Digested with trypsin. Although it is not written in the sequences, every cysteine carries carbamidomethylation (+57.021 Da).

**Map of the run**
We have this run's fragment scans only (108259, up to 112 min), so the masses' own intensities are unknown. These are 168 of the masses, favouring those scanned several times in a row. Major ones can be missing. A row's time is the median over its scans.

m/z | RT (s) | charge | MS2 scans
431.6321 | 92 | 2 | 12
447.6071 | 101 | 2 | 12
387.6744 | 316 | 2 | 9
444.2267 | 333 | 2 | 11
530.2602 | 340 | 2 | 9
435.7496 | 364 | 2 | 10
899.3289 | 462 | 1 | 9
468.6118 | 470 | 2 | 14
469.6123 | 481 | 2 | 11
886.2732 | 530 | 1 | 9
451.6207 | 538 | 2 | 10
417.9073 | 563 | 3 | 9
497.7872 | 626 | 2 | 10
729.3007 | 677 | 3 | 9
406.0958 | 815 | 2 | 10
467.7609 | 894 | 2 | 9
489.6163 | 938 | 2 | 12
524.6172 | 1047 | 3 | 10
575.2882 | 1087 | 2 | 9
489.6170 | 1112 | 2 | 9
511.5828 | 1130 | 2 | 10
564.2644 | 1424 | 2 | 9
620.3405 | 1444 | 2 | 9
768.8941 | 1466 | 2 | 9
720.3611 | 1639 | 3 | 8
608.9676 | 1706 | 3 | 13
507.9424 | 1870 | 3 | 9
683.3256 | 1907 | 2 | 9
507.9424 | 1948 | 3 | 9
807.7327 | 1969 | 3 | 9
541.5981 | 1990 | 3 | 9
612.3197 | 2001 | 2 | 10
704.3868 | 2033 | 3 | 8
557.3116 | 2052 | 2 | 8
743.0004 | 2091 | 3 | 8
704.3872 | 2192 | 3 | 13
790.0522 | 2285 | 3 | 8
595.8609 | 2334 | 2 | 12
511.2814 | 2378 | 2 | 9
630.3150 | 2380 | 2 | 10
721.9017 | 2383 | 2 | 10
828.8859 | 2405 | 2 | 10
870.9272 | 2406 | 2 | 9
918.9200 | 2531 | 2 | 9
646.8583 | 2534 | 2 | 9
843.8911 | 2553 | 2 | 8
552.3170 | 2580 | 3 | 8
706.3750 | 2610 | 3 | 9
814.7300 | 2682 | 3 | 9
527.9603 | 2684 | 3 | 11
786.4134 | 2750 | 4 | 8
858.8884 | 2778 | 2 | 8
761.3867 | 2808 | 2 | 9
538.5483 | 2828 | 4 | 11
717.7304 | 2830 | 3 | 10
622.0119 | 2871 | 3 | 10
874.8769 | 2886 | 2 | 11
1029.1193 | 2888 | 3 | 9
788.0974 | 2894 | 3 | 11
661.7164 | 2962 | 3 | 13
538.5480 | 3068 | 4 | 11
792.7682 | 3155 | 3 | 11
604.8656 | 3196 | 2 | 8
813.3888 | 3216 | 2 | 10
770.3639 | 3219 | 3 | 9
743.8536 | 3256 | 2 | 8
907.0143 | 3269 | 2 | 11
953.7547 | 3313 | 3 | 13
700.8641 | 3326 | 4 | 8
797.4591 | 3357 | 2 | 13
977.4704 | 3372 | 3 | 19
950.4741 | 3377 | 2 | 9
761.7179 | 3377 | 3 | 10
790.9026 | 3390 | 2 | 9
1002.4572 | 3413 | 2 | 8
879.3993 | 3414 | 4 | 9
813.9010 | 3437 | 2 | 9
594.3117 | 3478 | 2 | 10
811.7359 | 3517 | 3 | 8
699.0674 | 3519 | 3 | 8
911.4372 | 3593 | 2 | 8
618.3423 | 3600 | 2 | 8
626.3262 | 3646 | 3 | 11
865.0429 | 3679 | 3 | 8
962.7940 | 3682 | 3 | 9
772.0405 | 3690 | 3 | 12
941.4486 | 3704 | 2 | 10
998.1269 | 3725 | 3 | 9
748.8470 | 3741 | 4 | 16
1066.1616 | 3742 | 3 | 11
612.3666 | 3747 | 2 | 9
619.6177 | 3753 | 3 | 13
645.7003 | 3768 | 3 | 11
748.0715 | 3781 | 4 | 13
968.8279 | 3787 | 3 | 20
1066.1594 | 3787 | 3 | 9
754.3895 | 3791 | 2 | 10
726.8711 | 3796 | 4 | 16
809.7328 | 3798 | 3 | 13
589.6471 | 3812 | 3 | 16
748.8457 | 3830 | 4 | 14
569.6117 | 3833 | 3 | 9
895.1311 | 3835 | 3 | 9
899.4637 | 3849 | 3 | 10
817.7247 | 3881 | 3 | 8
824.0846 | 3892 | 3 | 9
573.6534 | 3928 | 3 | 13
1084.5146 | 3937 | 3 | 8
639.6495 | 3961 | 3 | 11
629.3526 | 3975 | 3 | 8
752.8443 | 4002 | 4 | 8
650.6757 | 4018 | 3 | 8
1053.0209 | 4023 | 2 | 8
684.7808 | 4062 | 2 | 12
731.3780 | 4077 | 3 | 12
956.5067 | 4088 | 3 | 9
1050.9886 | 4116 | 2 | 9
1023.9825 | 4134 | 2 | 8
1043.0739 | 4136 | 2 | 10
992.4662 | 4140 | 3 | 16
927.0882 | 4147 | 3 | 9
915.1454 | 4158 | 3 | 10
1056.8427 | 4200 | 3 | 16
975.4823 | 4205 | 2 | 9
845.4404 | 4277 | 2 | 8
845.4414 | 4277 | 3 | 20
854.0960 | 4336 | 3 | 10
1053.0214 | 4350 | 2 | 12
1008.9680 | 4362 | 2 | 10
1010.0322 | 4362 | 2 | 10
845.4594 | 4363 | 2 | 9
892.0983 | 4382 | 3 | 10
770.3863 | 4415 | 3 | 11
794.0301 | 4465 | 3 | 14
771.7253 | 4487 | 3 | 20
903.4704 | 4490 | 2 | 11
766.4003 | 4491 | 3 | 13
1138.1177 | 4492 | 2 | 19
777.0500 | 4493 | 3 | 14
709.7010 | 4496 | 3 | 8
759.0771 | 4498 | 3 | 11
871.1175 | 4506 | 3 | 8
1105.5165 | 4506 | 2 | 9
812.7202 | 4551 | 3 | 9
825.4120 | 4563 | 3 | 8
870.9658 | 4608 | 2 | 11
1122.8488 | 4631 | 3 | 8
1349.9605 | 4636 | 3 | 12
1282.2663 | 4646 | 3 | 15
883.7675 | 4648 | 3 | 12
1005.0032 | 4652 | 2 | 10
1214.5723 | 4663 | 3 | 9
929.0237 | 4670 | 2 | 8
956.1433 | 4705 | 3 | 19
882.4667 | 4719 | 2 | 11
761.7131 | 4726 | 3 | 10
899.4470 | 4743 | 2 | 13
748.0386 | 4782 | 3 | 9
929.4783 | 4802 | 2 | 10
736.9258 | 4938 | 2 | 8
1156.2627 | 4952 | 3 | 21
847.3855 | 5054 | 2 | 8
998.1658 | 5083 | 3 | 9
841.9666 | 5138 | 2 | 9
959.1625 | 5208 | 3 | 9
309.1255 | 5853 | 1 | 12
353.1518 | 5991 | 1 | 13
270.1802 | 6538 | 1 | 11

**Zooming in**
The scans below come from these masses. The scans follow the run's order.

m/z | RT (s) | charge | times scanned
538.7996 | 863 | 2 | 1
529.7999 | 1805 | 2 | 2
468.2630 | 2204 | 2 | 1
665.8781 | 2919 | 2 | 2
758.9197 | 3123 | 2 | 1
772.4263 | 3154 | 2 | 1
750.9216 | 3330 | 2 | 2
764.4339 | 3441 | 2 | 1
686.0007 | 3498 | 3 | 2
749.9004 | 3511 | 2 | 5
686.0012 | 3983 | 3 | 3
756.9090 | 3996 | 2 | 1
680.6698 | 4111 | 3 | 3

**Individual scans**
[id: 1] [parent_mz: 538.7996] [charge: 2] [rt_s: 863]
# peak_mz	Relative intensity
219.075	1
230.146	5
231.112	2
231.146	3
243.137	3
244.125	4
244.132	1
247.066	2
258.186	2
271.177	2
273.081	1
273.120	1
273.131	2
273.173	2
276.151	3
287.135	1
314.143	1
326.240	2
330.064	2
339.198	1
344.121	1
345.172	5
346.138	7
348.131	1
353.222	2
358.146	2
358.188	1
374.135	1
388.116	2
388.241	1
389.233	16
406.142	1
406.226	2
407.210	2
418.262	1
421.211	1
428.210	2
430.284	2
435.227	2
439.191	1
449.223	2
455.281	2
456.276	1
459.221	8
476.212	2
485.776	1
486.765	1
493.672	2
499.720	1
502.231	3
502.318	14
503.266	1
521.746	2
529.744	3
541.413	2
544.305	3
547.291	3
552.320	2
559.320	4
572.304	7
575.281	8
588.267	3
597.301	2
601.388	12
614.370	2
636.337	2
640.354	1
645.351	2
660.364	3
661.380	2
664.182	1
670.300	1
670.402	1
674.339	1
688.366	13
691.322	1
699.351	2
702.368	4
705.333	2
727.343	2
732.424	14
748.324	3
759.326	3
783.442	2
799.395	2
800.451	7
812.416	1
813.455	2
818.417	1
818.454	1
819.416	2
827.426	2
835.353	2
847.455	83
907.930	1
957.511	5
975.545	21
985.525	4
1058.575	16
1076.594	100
Plausible peptides:
* TKDMVILEK (99%)
Matched peaks:
230.146,b2
276.151,y2
326.240,int(VIL)
345.172,b3
346.138,int(DMV)
389.233,y3
455.281,int(VILE)
459.221,int(DMVI)
476.212,b4
502.318,y4
575.281,b5
601.388,y5
660.364,a6
688.366,b6
732.424,y6
783.442,b7-H2O
847.455,y7
975.545,y8
1076.594,precursor

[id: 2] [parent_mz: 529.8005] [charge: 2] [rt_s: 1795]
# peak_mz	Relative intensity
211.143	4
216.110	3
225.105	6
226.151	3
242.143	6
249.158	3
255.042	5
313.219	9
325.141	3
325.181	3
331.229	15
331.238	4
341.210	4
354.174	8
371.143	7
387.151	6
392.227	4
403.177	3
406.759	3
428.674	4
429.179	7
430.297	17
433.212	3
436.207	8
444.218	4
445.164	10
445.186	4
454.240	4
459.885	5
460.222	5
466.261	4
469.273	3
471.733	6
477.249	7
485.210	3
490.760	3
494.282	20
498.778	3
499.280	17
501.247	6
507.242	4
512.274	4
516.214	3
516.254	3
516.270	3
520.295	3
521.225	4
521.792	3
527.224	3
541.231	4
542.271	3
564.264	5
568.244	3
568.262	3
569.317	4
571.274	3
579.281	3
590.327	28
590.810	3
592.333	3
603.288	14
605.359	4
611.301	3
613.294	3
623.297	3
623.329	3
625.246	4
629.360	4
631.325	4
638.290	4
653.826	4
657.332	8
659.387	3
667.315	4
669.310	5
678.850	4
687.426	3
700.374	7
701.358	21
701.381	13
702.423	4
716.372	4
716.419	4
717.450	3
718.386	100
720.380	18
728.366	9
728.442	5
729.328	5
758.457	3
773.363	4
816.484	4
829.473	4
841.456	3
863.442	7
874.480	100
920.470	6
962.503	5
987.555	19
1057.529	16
Plausible peptides:
* ALGVQCVIAK (99%)
Matched peaks:
242.143,b3
313.219,y3-H2O
331.238,y3
341.210,b4
430.297,y4
445.186,int(GVQC)
469.273,b5
494.282,y9++
501.247,int(QCVI)
590.327,y5
611.301,b6-H2O
700.374,a7
701.358,y6-NH3
718.386,y6
728.366,b7
841.456,b8
874.480,y8
987.555,y9

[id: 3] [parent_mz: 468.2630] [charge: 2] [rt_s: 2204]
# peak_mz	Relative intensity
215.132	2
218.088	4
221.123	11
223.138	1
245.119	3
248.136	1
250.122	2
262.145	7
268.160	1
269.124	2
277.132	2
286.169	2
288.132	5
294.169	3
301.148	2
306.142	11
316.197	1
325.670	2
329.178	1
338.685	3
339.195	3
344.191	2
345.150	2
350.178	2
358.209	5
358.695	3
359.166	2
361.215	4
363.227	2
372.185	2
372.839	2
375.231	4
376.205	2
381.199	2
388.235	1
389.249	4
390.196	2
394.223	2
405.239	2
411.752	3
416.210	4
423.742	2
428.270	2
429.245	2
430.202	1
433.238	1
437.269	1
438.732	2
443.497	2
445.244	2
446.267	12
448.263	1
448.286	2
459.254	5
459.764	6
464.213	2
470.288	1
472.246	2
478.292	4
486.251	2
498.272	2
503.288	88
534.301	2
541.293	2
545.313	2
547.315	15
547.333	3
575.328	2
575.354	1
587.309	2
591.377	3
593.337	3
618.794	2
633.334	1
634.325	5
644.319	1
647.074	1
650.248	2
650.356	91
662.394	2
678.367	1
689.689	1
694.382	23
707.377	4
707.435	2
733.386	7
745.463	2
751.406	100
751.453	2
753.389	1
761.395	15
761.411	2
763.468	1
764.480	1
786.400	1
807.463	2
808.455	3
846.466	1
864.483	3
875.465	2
Plausible peptides:
* ALTFGALSR (99%)
Matched peaks:
245.119,y2-NH3
262.145,y2
268.160,b3-H2O
286.169,b3
288.132,int(TFG-H2O)
306.142,int(TFG)
329.178,int(GALS)
375.231,y3
376.205,y7++
423.742,y8-H2O++
429.245,y4-NH3
433.238,b4
446.267,y4
459.254,precursor-H2O++
472.246,b5-H2O
503.288,y5
633.334,y6-NH3
650.356,y6
733.386,y7-H2O
751.406,y7
761.411,b8
846.466,y8-H2O
864.483,y8

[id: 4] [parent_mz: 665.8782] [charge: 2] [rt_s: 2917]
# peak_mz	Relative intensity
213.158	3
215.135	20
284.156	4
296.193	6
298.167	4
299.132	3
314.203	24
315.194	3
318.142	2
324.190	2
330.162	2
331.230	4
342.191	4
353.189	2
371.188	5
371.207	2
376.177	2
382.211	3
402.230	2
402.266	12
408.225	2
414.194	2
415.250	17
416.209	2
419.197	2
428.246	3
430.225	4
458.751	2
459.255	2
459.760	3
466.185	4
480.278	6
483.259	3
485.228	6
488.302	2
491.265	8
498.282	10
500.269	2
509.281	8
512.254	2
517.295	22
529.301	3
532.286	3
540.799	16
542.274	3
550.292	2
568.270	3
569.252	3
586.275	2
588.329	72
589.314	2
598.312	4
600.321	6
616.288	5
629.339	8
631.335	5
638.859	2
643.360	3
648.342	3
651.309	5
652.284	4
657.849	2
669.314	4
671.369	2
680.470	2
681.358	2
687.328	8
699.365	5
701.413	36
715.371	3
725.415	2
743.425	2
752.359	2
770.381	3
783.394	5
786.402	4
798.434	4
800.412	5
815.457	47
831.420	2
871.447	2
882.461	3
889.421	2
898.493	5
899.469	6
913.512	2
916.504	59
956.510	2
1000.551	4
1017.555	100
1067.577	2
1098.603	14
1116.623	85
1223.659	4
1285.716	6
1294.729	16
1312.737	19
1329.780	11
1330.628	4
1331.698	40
Plausible peptides:
* TIVTTNLADAIAK (99%)
Matched peaks:
213.158,int(IV)
215.135,b2
296.193,b3-H2O
314.203,b3
331.230,y3
371.188,int(LADA)
402.266,y4
408.225,y8++
414.194,int(NLAD)
415.250,b4
416.209,int(VTTN)
430.225,int(TTNL)
458.751,y9++
459.255,y9++ M+1
498.282,b5-H2O
500.269,y5-NH3
509.281,y10++
517.295,y5
550.292,y11-NH3++
588.329,y6
701.413,y7
725.415,b7-H2O
743.425,b7
798.434,y8-NH3
815.457,y8
898.493,y9-H2O
899.469,y9-NH3
916.504,y9
1000.551,b10
1017.555,y10
1098.603,y11-H2O
1116.623,y11

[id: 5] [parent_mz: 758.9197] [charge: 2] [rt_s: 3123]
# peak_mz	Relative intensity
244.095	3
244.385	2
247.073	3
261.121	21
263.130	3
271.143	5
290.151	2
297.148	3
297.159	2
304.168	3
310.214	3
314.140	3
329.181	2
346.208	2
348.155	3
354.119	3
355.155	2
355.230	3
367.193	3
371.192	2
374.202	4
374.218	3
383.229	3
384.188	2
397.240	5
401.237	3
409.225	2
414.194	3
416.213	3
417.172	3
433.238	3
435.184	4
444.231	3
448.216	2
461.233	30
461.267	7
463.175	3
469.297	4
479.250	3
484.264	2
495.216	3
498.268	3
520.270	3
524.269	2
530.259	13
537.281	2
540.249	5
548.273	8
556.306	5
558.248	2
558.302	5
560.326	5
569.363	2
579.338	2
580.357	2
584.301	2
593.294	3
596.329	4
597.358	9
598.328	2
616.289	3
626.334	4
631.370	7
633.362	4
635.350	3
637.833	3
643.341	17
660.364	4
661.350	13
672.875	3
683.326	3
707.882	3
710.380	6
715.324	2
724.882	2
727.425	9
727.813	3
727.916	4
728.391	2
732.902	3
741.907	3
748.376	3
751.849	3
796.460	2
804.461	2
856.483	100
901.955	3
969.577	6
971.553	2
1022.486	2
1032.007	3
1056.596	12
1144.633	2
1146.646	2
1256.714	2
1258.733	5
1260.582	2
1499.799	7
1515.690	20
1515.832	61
Plausible peptides:
* IM[Oxidation]LSSLPGAAVSQVK (90%)
Matched peaks:
261.121,b2
310.214,b3-CH4SO
329.181,int(AAVS)
346.208,a3
348.155,int(M[Oxidation]LS)
374.218,b3
397.240,b4-CH4SO
401.237,int(LSSL)
461.233,b4
461.267,y4
530.259,b5-H2O
548.273,b5
560.326,y5
597.358,b6-CH4SO
631.370,y6
633.362,a6
643.341,b6-H2O
661.350,b6
856.483,y9
969.577,y10
1056.596,b11
1256.714,y13

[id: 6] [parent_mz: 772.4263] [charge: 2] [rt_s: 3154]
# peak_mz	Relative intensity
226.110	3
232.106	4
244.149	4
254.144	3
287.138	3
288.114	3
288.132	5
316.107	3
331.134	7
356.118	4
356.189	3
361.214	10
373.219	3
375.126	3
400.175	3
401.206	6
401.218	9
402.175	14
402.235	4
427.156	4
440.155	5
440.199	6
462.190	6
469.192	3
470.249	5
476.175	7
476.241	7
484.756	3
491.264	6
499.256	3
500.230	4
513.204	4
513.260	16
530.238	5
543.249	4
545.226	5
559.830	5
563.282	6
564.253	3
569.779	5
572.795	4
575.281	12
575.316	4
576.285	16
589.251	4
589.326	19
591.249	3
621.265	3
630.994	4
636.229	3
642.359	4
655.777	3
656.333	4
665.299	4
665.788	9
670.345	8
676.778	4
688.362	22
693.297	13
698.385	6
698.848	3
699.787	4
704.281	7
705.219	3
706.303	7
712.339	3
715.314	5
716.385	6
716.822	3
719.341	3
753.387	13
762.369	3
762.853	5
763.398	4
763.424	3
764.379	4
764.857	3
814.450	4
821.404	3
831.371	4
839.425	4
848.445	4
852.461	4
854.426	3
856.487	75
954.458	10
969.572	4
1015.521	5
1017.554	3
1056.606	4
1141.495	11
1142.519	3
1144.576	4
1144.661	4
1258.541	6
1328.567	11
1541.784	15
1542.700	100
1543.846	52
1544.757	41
Plausible peptides:
* [Carbamyl]-IMLSSLPGAAVSQVK (25%)
* none of these (75%)
Matched peaks:
288.132,b2
373.219,a3
401.218,b3
470.249,b4-H2O
575.281,b5
670.345,b6-H2O
688.362,b6
763.424,precursor-H2O++
856.487,y9
969.572,y10
1056.606,y11
1543.846,precursor

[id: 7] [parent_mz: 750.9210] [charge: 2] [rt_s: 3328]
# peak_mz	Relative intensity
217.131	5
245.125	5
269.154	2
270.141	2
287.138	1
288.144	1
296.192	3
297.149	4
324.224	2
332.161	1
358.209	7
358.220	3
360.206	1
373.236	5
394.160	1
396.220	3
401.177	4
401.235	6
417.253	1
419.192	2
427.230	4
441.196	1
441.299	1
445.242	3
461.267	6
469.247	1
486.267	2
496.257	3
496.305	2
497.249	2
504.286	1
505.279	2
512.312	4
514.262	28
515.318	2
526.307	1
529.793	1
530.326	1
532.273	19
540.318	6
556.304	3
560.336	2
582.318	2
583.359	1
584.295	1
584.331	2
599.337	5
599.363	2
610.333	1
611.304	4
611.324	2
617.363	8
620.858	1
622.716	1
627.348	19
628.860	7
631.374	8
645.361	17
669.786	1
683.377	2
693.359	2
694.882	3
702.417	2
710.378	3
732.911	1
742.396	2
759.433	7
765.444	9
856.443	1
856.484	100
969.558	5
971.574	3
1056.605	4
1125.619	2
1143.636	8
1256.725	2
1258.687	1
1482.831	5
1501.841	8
Relative to scan 5, this peptide measures about 16.00 Da lighter. The peaks in common include that scan's y4, y5, y6, y9, y10 and y13. Moved by the same mass: scan 5's b3 to 358.220, b4 to 445.242, b5 to 532.273, b6 to 645.361.
Plausible peptides:
* IMLSSLPGAAVSQVK (99%)
Matched peaks:
217.131,a2
332.161,int(MLS)
358.220,b3
396.220,int(PGAAV)
401.235,int(LSSL)
417.253,a4
419.192,int(MLSS)
427.230,b4-H2O
445.242,b4
461.267,y4
514.262,b5-H2O
532.273,b5
560.336,y5
617.363,a6
627.348,b6-H2O
628.860,y13++
631.374,y6
645.361,b6
702.417,y7
742.396,y8-NH3
759.433,y8
856.484,y9
969.558,y10
1056.605,y11
1125.619,y12-H2O
1143.636,y12
1256.725,y13

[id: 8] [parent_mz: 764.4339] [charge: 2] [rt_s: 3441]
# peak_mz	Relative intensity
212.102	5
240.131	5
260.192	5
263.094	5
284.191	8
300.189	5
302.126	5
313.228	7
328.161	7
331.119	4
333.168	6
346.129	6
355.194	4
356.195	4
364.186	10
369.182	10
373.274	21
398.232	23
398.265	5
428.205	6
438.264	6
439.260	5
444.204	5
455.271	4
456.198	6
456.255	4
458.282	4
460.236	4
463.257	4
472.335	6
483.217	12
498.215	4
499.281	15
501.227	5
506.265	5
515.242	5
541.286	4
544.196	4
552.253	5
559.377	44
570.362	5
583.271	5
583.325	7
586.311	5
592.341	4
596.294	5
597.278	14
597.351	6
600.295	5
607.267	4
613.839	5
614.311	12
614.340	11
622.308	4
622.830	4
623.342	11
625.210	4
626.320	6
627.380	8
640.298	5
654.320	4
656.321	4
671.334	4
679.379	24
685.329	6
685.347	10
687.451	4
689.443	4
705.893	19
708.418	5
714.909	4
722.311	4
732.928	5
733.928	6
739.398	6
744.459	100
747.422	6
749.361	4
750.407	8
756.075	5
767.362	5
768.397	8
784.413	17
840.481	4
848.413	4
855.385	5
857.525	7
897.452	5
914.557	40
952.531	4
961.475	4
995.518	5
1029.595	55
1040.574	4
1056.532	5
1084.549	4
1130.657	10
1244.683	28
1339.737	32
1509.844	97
Plausible peptides:
* VALNTDGLGQSVLLK (99%)
Matched peaks:
260.192,y2
284.191,b3
300.189,int(SVL)
373.274,y3
398.232,b4
444.204,int(LNTD)
499.281,b5
559.377,y5
596.294,b6-H2O
597.278,b6-NH3
613.839,y12-H2O++
614.311,b6
614.340,y12-NH3++
622.830,y12++
654.320,b7-NH3
671.334,b7
679.379,y13++
687.451,y6
705.893,y14-H2O++
714.909,y14++
744.459,y7
784.413,b8
857.525,y8
914.557,y9
1029.595,y10
1056.532,b11
1130.657,y11
1244.683,y12
1339.737,y13-H2O

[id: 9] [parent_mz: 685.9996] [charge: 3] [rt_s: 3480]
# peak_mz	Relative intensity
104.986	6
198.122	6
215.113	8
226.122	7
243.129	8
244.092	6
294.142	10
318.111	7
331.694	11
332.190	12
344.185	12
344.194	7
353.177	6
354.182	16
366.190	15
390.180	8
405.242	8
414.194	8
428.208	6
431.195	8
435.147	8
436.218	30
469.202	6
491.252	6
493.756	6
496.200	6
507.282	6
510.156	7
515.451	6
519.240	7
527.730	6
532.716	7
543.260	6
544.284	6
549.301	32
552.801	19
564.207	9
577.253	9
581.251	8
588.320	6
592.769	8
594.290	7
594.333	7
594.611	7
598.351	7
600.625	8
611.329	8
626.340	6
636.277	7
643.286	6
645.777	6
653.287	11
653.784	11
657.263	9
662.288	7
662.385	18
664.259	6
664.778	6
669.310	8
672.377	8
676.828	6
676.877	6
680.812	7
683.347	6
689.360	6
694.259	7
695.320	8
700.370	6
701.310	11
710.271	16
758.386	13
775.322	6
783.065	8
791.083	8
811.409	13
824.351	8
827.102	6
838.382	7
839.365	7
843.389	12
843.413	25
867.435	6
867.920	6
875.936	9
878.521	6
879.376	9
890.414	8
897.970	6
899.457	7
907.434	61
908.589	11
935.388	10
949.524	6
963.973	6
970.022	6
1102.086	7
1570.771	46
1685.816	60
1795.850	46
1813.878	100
Plausible peptides:
* EIQDGDFFKNEALLAAM[Oxidation]K (99%)
Matched peaks:
243.129,b2
244.092,int(QD)
294.142,y2
331.694,y6++
353.177,b3-H2O
414.194,int(IQDG)
428.208,int(NEAL)
435.147,int(DGDF)
436.218,y4
544.284,y10-NH3++
549.301,y5
552.801,y10++
594.333,y11-CH4SO++
626.340,y11++
653.287,b11-H2O++
653.784,b11-NH3++
662.288,b11++
662.385,y6
811.409,y15-CH4SO++
843.413,y15++
907.434,y16++
935.388,b8-NH3
963.973,y17++
1570.771,y14
1685.816,y15
1795.850,y16-H2O
1813.878,y16

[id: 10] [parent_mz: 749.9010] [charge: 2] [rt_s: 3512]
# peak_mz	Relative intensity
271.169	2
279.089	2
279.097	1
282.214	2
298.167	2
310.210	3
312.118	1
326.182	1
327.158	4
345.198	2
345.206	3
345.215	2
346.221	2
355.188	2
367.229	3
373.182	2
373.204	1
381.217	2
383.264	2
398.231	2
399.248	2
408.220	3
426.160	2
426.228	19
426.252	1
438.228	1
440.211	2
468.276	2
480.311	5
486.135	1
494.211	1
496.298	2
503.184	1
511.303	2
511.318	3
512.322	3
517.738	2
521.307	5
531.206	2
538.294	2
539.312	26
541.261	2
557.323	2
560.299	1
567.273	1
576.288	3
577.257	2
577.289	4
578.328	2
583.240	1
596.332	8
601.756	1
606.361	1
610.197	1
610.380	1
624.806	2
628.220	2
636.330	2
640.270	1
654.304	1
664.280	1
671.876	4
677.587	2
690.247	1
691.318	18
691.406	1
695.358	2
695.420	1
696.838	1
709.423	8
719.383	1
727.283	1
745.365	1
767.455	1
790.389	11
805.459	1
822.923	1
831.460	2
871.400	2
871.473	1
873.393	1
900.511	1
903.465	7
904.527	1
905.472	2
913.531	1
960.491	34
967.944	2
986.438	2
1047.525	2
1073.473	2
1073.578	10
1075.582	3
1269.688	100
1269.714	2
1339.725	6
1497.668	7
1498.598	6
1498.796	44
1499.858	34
Plausible peptides:
* TGAPVIGLVDCAGIR (99%)
Matched peaks:
271.169,y2-NH3
310.210,int(PVI)
327.158,b4
345.215,y3
367.229,int(PVIG)
383.264,int(VIGL)
408.220,b5-H2O
426.228,b5
511.318,a6
521.307,b6-H2O
539.312,b6
576.288,y5
578.328,b7-H2O
596.332,b7
691.318,y6
691.406,b8-H2O
709.423,b8
790.389,y7
903.465,y8
960.491,y9
1073.578,y10
1269.688,y12
1498.796,precursor

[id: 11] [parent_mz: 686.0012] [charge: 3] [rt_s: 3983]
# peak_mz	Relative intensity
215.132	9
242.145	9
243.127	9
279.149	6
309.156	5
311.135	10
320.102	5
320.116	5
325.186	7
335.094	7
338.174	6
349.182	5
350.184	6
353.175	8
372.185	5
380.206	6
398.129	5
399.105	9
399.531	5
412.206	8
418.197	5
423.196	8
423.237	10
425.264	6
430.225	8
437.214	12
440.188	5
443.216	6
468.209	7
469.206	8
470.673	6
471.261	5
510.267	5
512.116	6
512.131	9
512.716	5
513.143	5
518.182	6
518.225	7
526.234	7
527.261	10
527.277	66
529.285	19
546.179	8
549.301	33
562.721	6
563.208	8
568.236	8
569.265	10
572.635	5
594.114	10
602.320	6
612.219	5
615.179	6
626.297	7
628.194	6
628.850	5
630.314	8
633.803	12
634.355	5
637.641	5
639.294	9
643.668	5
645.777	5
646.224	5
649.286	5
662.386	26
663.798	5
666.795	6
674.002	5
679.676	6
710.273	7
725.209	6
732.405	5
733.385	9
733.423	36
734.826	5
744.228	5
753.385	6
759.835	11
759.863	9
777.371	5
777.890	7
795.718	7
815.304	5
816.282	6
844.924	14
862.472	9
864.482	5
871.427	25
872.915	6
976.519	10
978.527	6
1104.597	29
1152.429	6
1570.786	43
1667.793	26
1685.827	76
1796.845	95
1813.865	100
The same precursor as scan 9, but 8 min later. The peaks in common include scan 9's y5, y6, y14, y15 and y16.
Plausible peptides:
* EIQDGDFFKNEALLAAM[Oxidation]K (99%)
Matched peaks:
353.175,b3-H2O
372.185,int(KNE)
423.237,int(FFK)
468.209,b4-H2O
549.301,y5
662.386,y6
733.423,y7
777.371,y14-NH3++
862.472,y8
872.915,b16-H2O++
976.519,y9
1104.597,y10
1570.786,y14
1667.793,y15-H2O
1685.827,y15
1796.845,y16-NH3
1813.865,y16

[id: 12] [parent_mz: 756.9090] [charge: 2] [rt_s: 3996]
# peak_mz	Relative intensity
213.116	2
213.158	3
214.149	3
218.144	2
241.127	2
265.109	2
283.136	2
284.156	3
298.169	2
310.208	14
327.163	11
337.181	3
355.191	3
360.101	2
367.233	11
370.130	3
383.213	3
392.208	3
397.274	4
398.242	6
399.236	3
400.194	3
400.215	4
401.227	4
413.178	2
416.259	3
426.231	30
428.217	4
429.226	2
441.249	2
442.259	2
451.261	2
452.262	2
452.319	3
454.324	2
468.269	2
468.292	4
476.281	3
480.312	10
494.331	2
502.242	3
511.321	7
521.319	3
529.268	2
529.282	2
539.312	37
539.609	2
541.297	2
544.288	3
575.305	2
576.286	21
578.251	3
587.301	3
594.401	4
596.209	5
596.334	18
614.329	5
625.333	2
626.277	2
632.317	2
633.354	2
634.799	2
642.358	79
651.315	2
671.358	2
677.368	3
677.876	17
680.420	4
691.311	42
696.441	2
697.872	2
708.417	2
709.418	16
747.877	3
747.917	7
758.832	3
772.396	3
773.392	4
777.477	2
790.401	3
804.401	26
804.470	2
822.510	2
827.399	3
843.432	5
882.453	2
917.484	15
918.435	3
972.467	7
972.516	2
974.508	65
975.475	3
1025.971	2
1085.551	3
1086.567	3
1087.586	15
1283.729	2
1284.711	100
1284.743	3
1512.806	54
Plausible peptides: unassigned

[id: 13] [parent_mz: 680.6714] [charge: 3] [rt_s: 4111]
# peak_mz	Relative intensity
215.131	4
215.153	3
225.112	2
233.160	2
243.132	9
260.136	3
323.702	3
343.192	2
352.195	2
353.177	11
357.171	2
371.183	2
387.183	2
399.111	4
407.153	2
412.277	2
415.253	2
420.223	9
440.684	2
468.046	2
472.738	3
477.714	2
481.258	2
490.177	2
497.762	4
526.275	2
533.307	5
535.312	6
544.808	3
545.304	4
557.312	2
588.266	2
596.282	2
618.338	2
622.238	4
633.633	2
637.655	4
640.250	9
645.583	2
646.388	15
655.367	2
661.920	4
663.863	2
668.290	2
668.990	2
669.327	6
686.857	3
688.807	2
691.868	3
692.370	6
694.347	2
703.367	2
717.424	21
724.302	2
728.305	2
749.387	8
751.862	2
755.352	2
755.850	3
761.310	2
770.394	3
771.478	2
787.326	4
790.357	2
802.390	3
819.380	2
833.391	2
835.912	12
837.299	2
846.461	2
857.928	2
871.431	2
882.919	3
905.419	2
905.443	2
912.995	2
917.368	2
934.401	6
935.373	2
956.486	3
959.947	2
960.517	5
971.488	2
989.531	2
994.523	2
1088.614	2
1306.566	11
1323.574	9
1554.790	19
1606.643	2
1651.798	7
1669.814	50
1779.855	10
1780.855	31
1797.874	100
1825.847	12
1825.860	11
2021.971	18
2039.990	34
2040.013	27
Relative to scan 9, the neutral mass is about 15.98 Da lighter. Recurring here: that scan's b2. Moved by the same mass, divided by the ion's charge: that scan's y4 to 420.223, y5 to 533.307, y6 to 646.388, y6++ to 323.702, y10++ to 544.808.
Plausible peptides:
* EIQDGDFFKNEALLAAMK (99%)
Matched peaks:
243.132,b2
323.702,y6++
343.192,a3
353.177,b3-H2O
357.171,int(IQD)
371.183,b3
420.223,y4
533.307,y5
544.808,y10++
618.338,y11++
637.655,y17+++
640.250,b6-H2O
646.388,y6
688.807,b12-H2O++
691.868,y12++
717.424,y7
749.387,y13++
787.326,b7-H2O
802.390,b14-NH3++
846.461,y8
934.401,b8-H2O
935.373,b8-NH3
960.517,y9
1088.614,y10
1306.566,b11-NH3
1323.574,b11
1554.790,y14
1651.798,y15-H2O
1669.814,y15
1779.855,y16-H2O
1780.855,y16-NH3
1797.874,y16
2039.990,precursor

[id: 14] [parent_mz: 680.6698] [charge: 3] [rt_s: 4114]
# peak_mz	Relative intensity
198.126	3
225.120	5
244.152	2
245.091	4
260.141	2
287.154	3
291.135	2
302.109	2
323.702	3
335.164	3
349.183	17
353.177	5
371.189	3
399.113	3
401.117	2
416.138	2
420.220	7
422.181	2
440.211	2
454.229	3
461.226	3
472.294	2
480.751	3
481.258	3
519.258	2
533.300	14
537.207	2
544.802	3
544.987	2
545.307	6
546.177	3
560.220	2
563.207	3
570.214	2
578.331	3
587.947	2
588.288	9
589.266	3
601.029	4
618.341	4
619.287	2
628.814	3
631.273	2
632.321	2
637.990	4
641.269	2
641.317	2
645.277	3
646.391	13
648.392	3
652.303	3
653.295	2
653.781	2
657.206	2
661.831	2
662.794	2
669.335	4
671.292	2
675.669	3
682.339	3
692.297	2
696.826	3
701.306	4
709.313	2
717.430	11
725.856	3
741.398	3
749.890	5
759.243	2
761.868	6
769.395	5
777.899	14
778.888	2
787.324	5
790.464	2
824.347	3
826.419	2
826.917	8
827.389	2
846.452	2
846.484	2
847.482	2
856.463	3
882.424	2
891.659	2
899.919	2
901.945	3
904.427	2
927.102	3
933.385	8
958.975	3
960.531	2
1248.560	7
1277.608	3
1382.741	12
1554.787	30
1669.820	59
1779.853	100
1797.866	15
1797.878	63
Same precursor as scan 13 and at about the same time. Recurring here: that scan's y6, y6++, y7, y10++, y11++, y14, y15 and y16.
Plausible peptides:
* EIQDGDFFKNEALLAAMK (99%)
Matched peaks:
225.120,b2-H2O
260.141,y2-H2O
323.702,y6++
349.183,y3
353.177,b3-H2O
371.189,b3
416.138,int(QDGD)
420.220,y4
533.300,y5
544.802,y10++
589.266,b10-NH3++
618.341,y11++
646.391,y6
653.295,b11-H2O++
653.781,b11-NH3++
717.430,y7
769.395,y14-NH3++
777.899,y14++
787.324,b7-H2O
826.419,y15-H2O++
846.484,y8
1382.741,y12
1554.787,y14
1669.820,y15
1779.853,y16-H2O
1797.878,y16

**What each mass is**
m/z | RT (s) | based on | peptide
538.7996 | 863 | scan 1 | TKDMVILEK
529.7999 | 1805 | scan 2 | ALGVQCVIAK
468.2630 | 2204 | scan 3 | ALTFGALSR
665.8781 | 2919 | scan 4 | TIVTTNLADAIAK
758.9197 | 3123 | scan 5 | IM[Oxidation]LSSLPGAAVSQVK
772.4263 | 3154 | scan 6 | [Carbamyl]-IMLSSLPGAAVSQVK (only a guess)
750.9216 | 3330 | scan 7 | IMLSSLPGAAVSQVK
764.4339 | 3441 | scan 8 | VALNTDGLGQSVLLK
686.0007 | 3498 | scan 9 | EIQDGDFFKNEALLAAM[Oxidation]K
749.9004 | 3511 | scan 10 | TGAPVIGLVDCAGIR
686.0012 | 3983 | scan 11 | EIQDGDFFKNEALLAAM[Oxidation]K
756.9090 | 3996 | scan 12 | not assigned
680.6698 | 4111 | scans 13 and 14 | EIQDGDFFKNEALLAAMK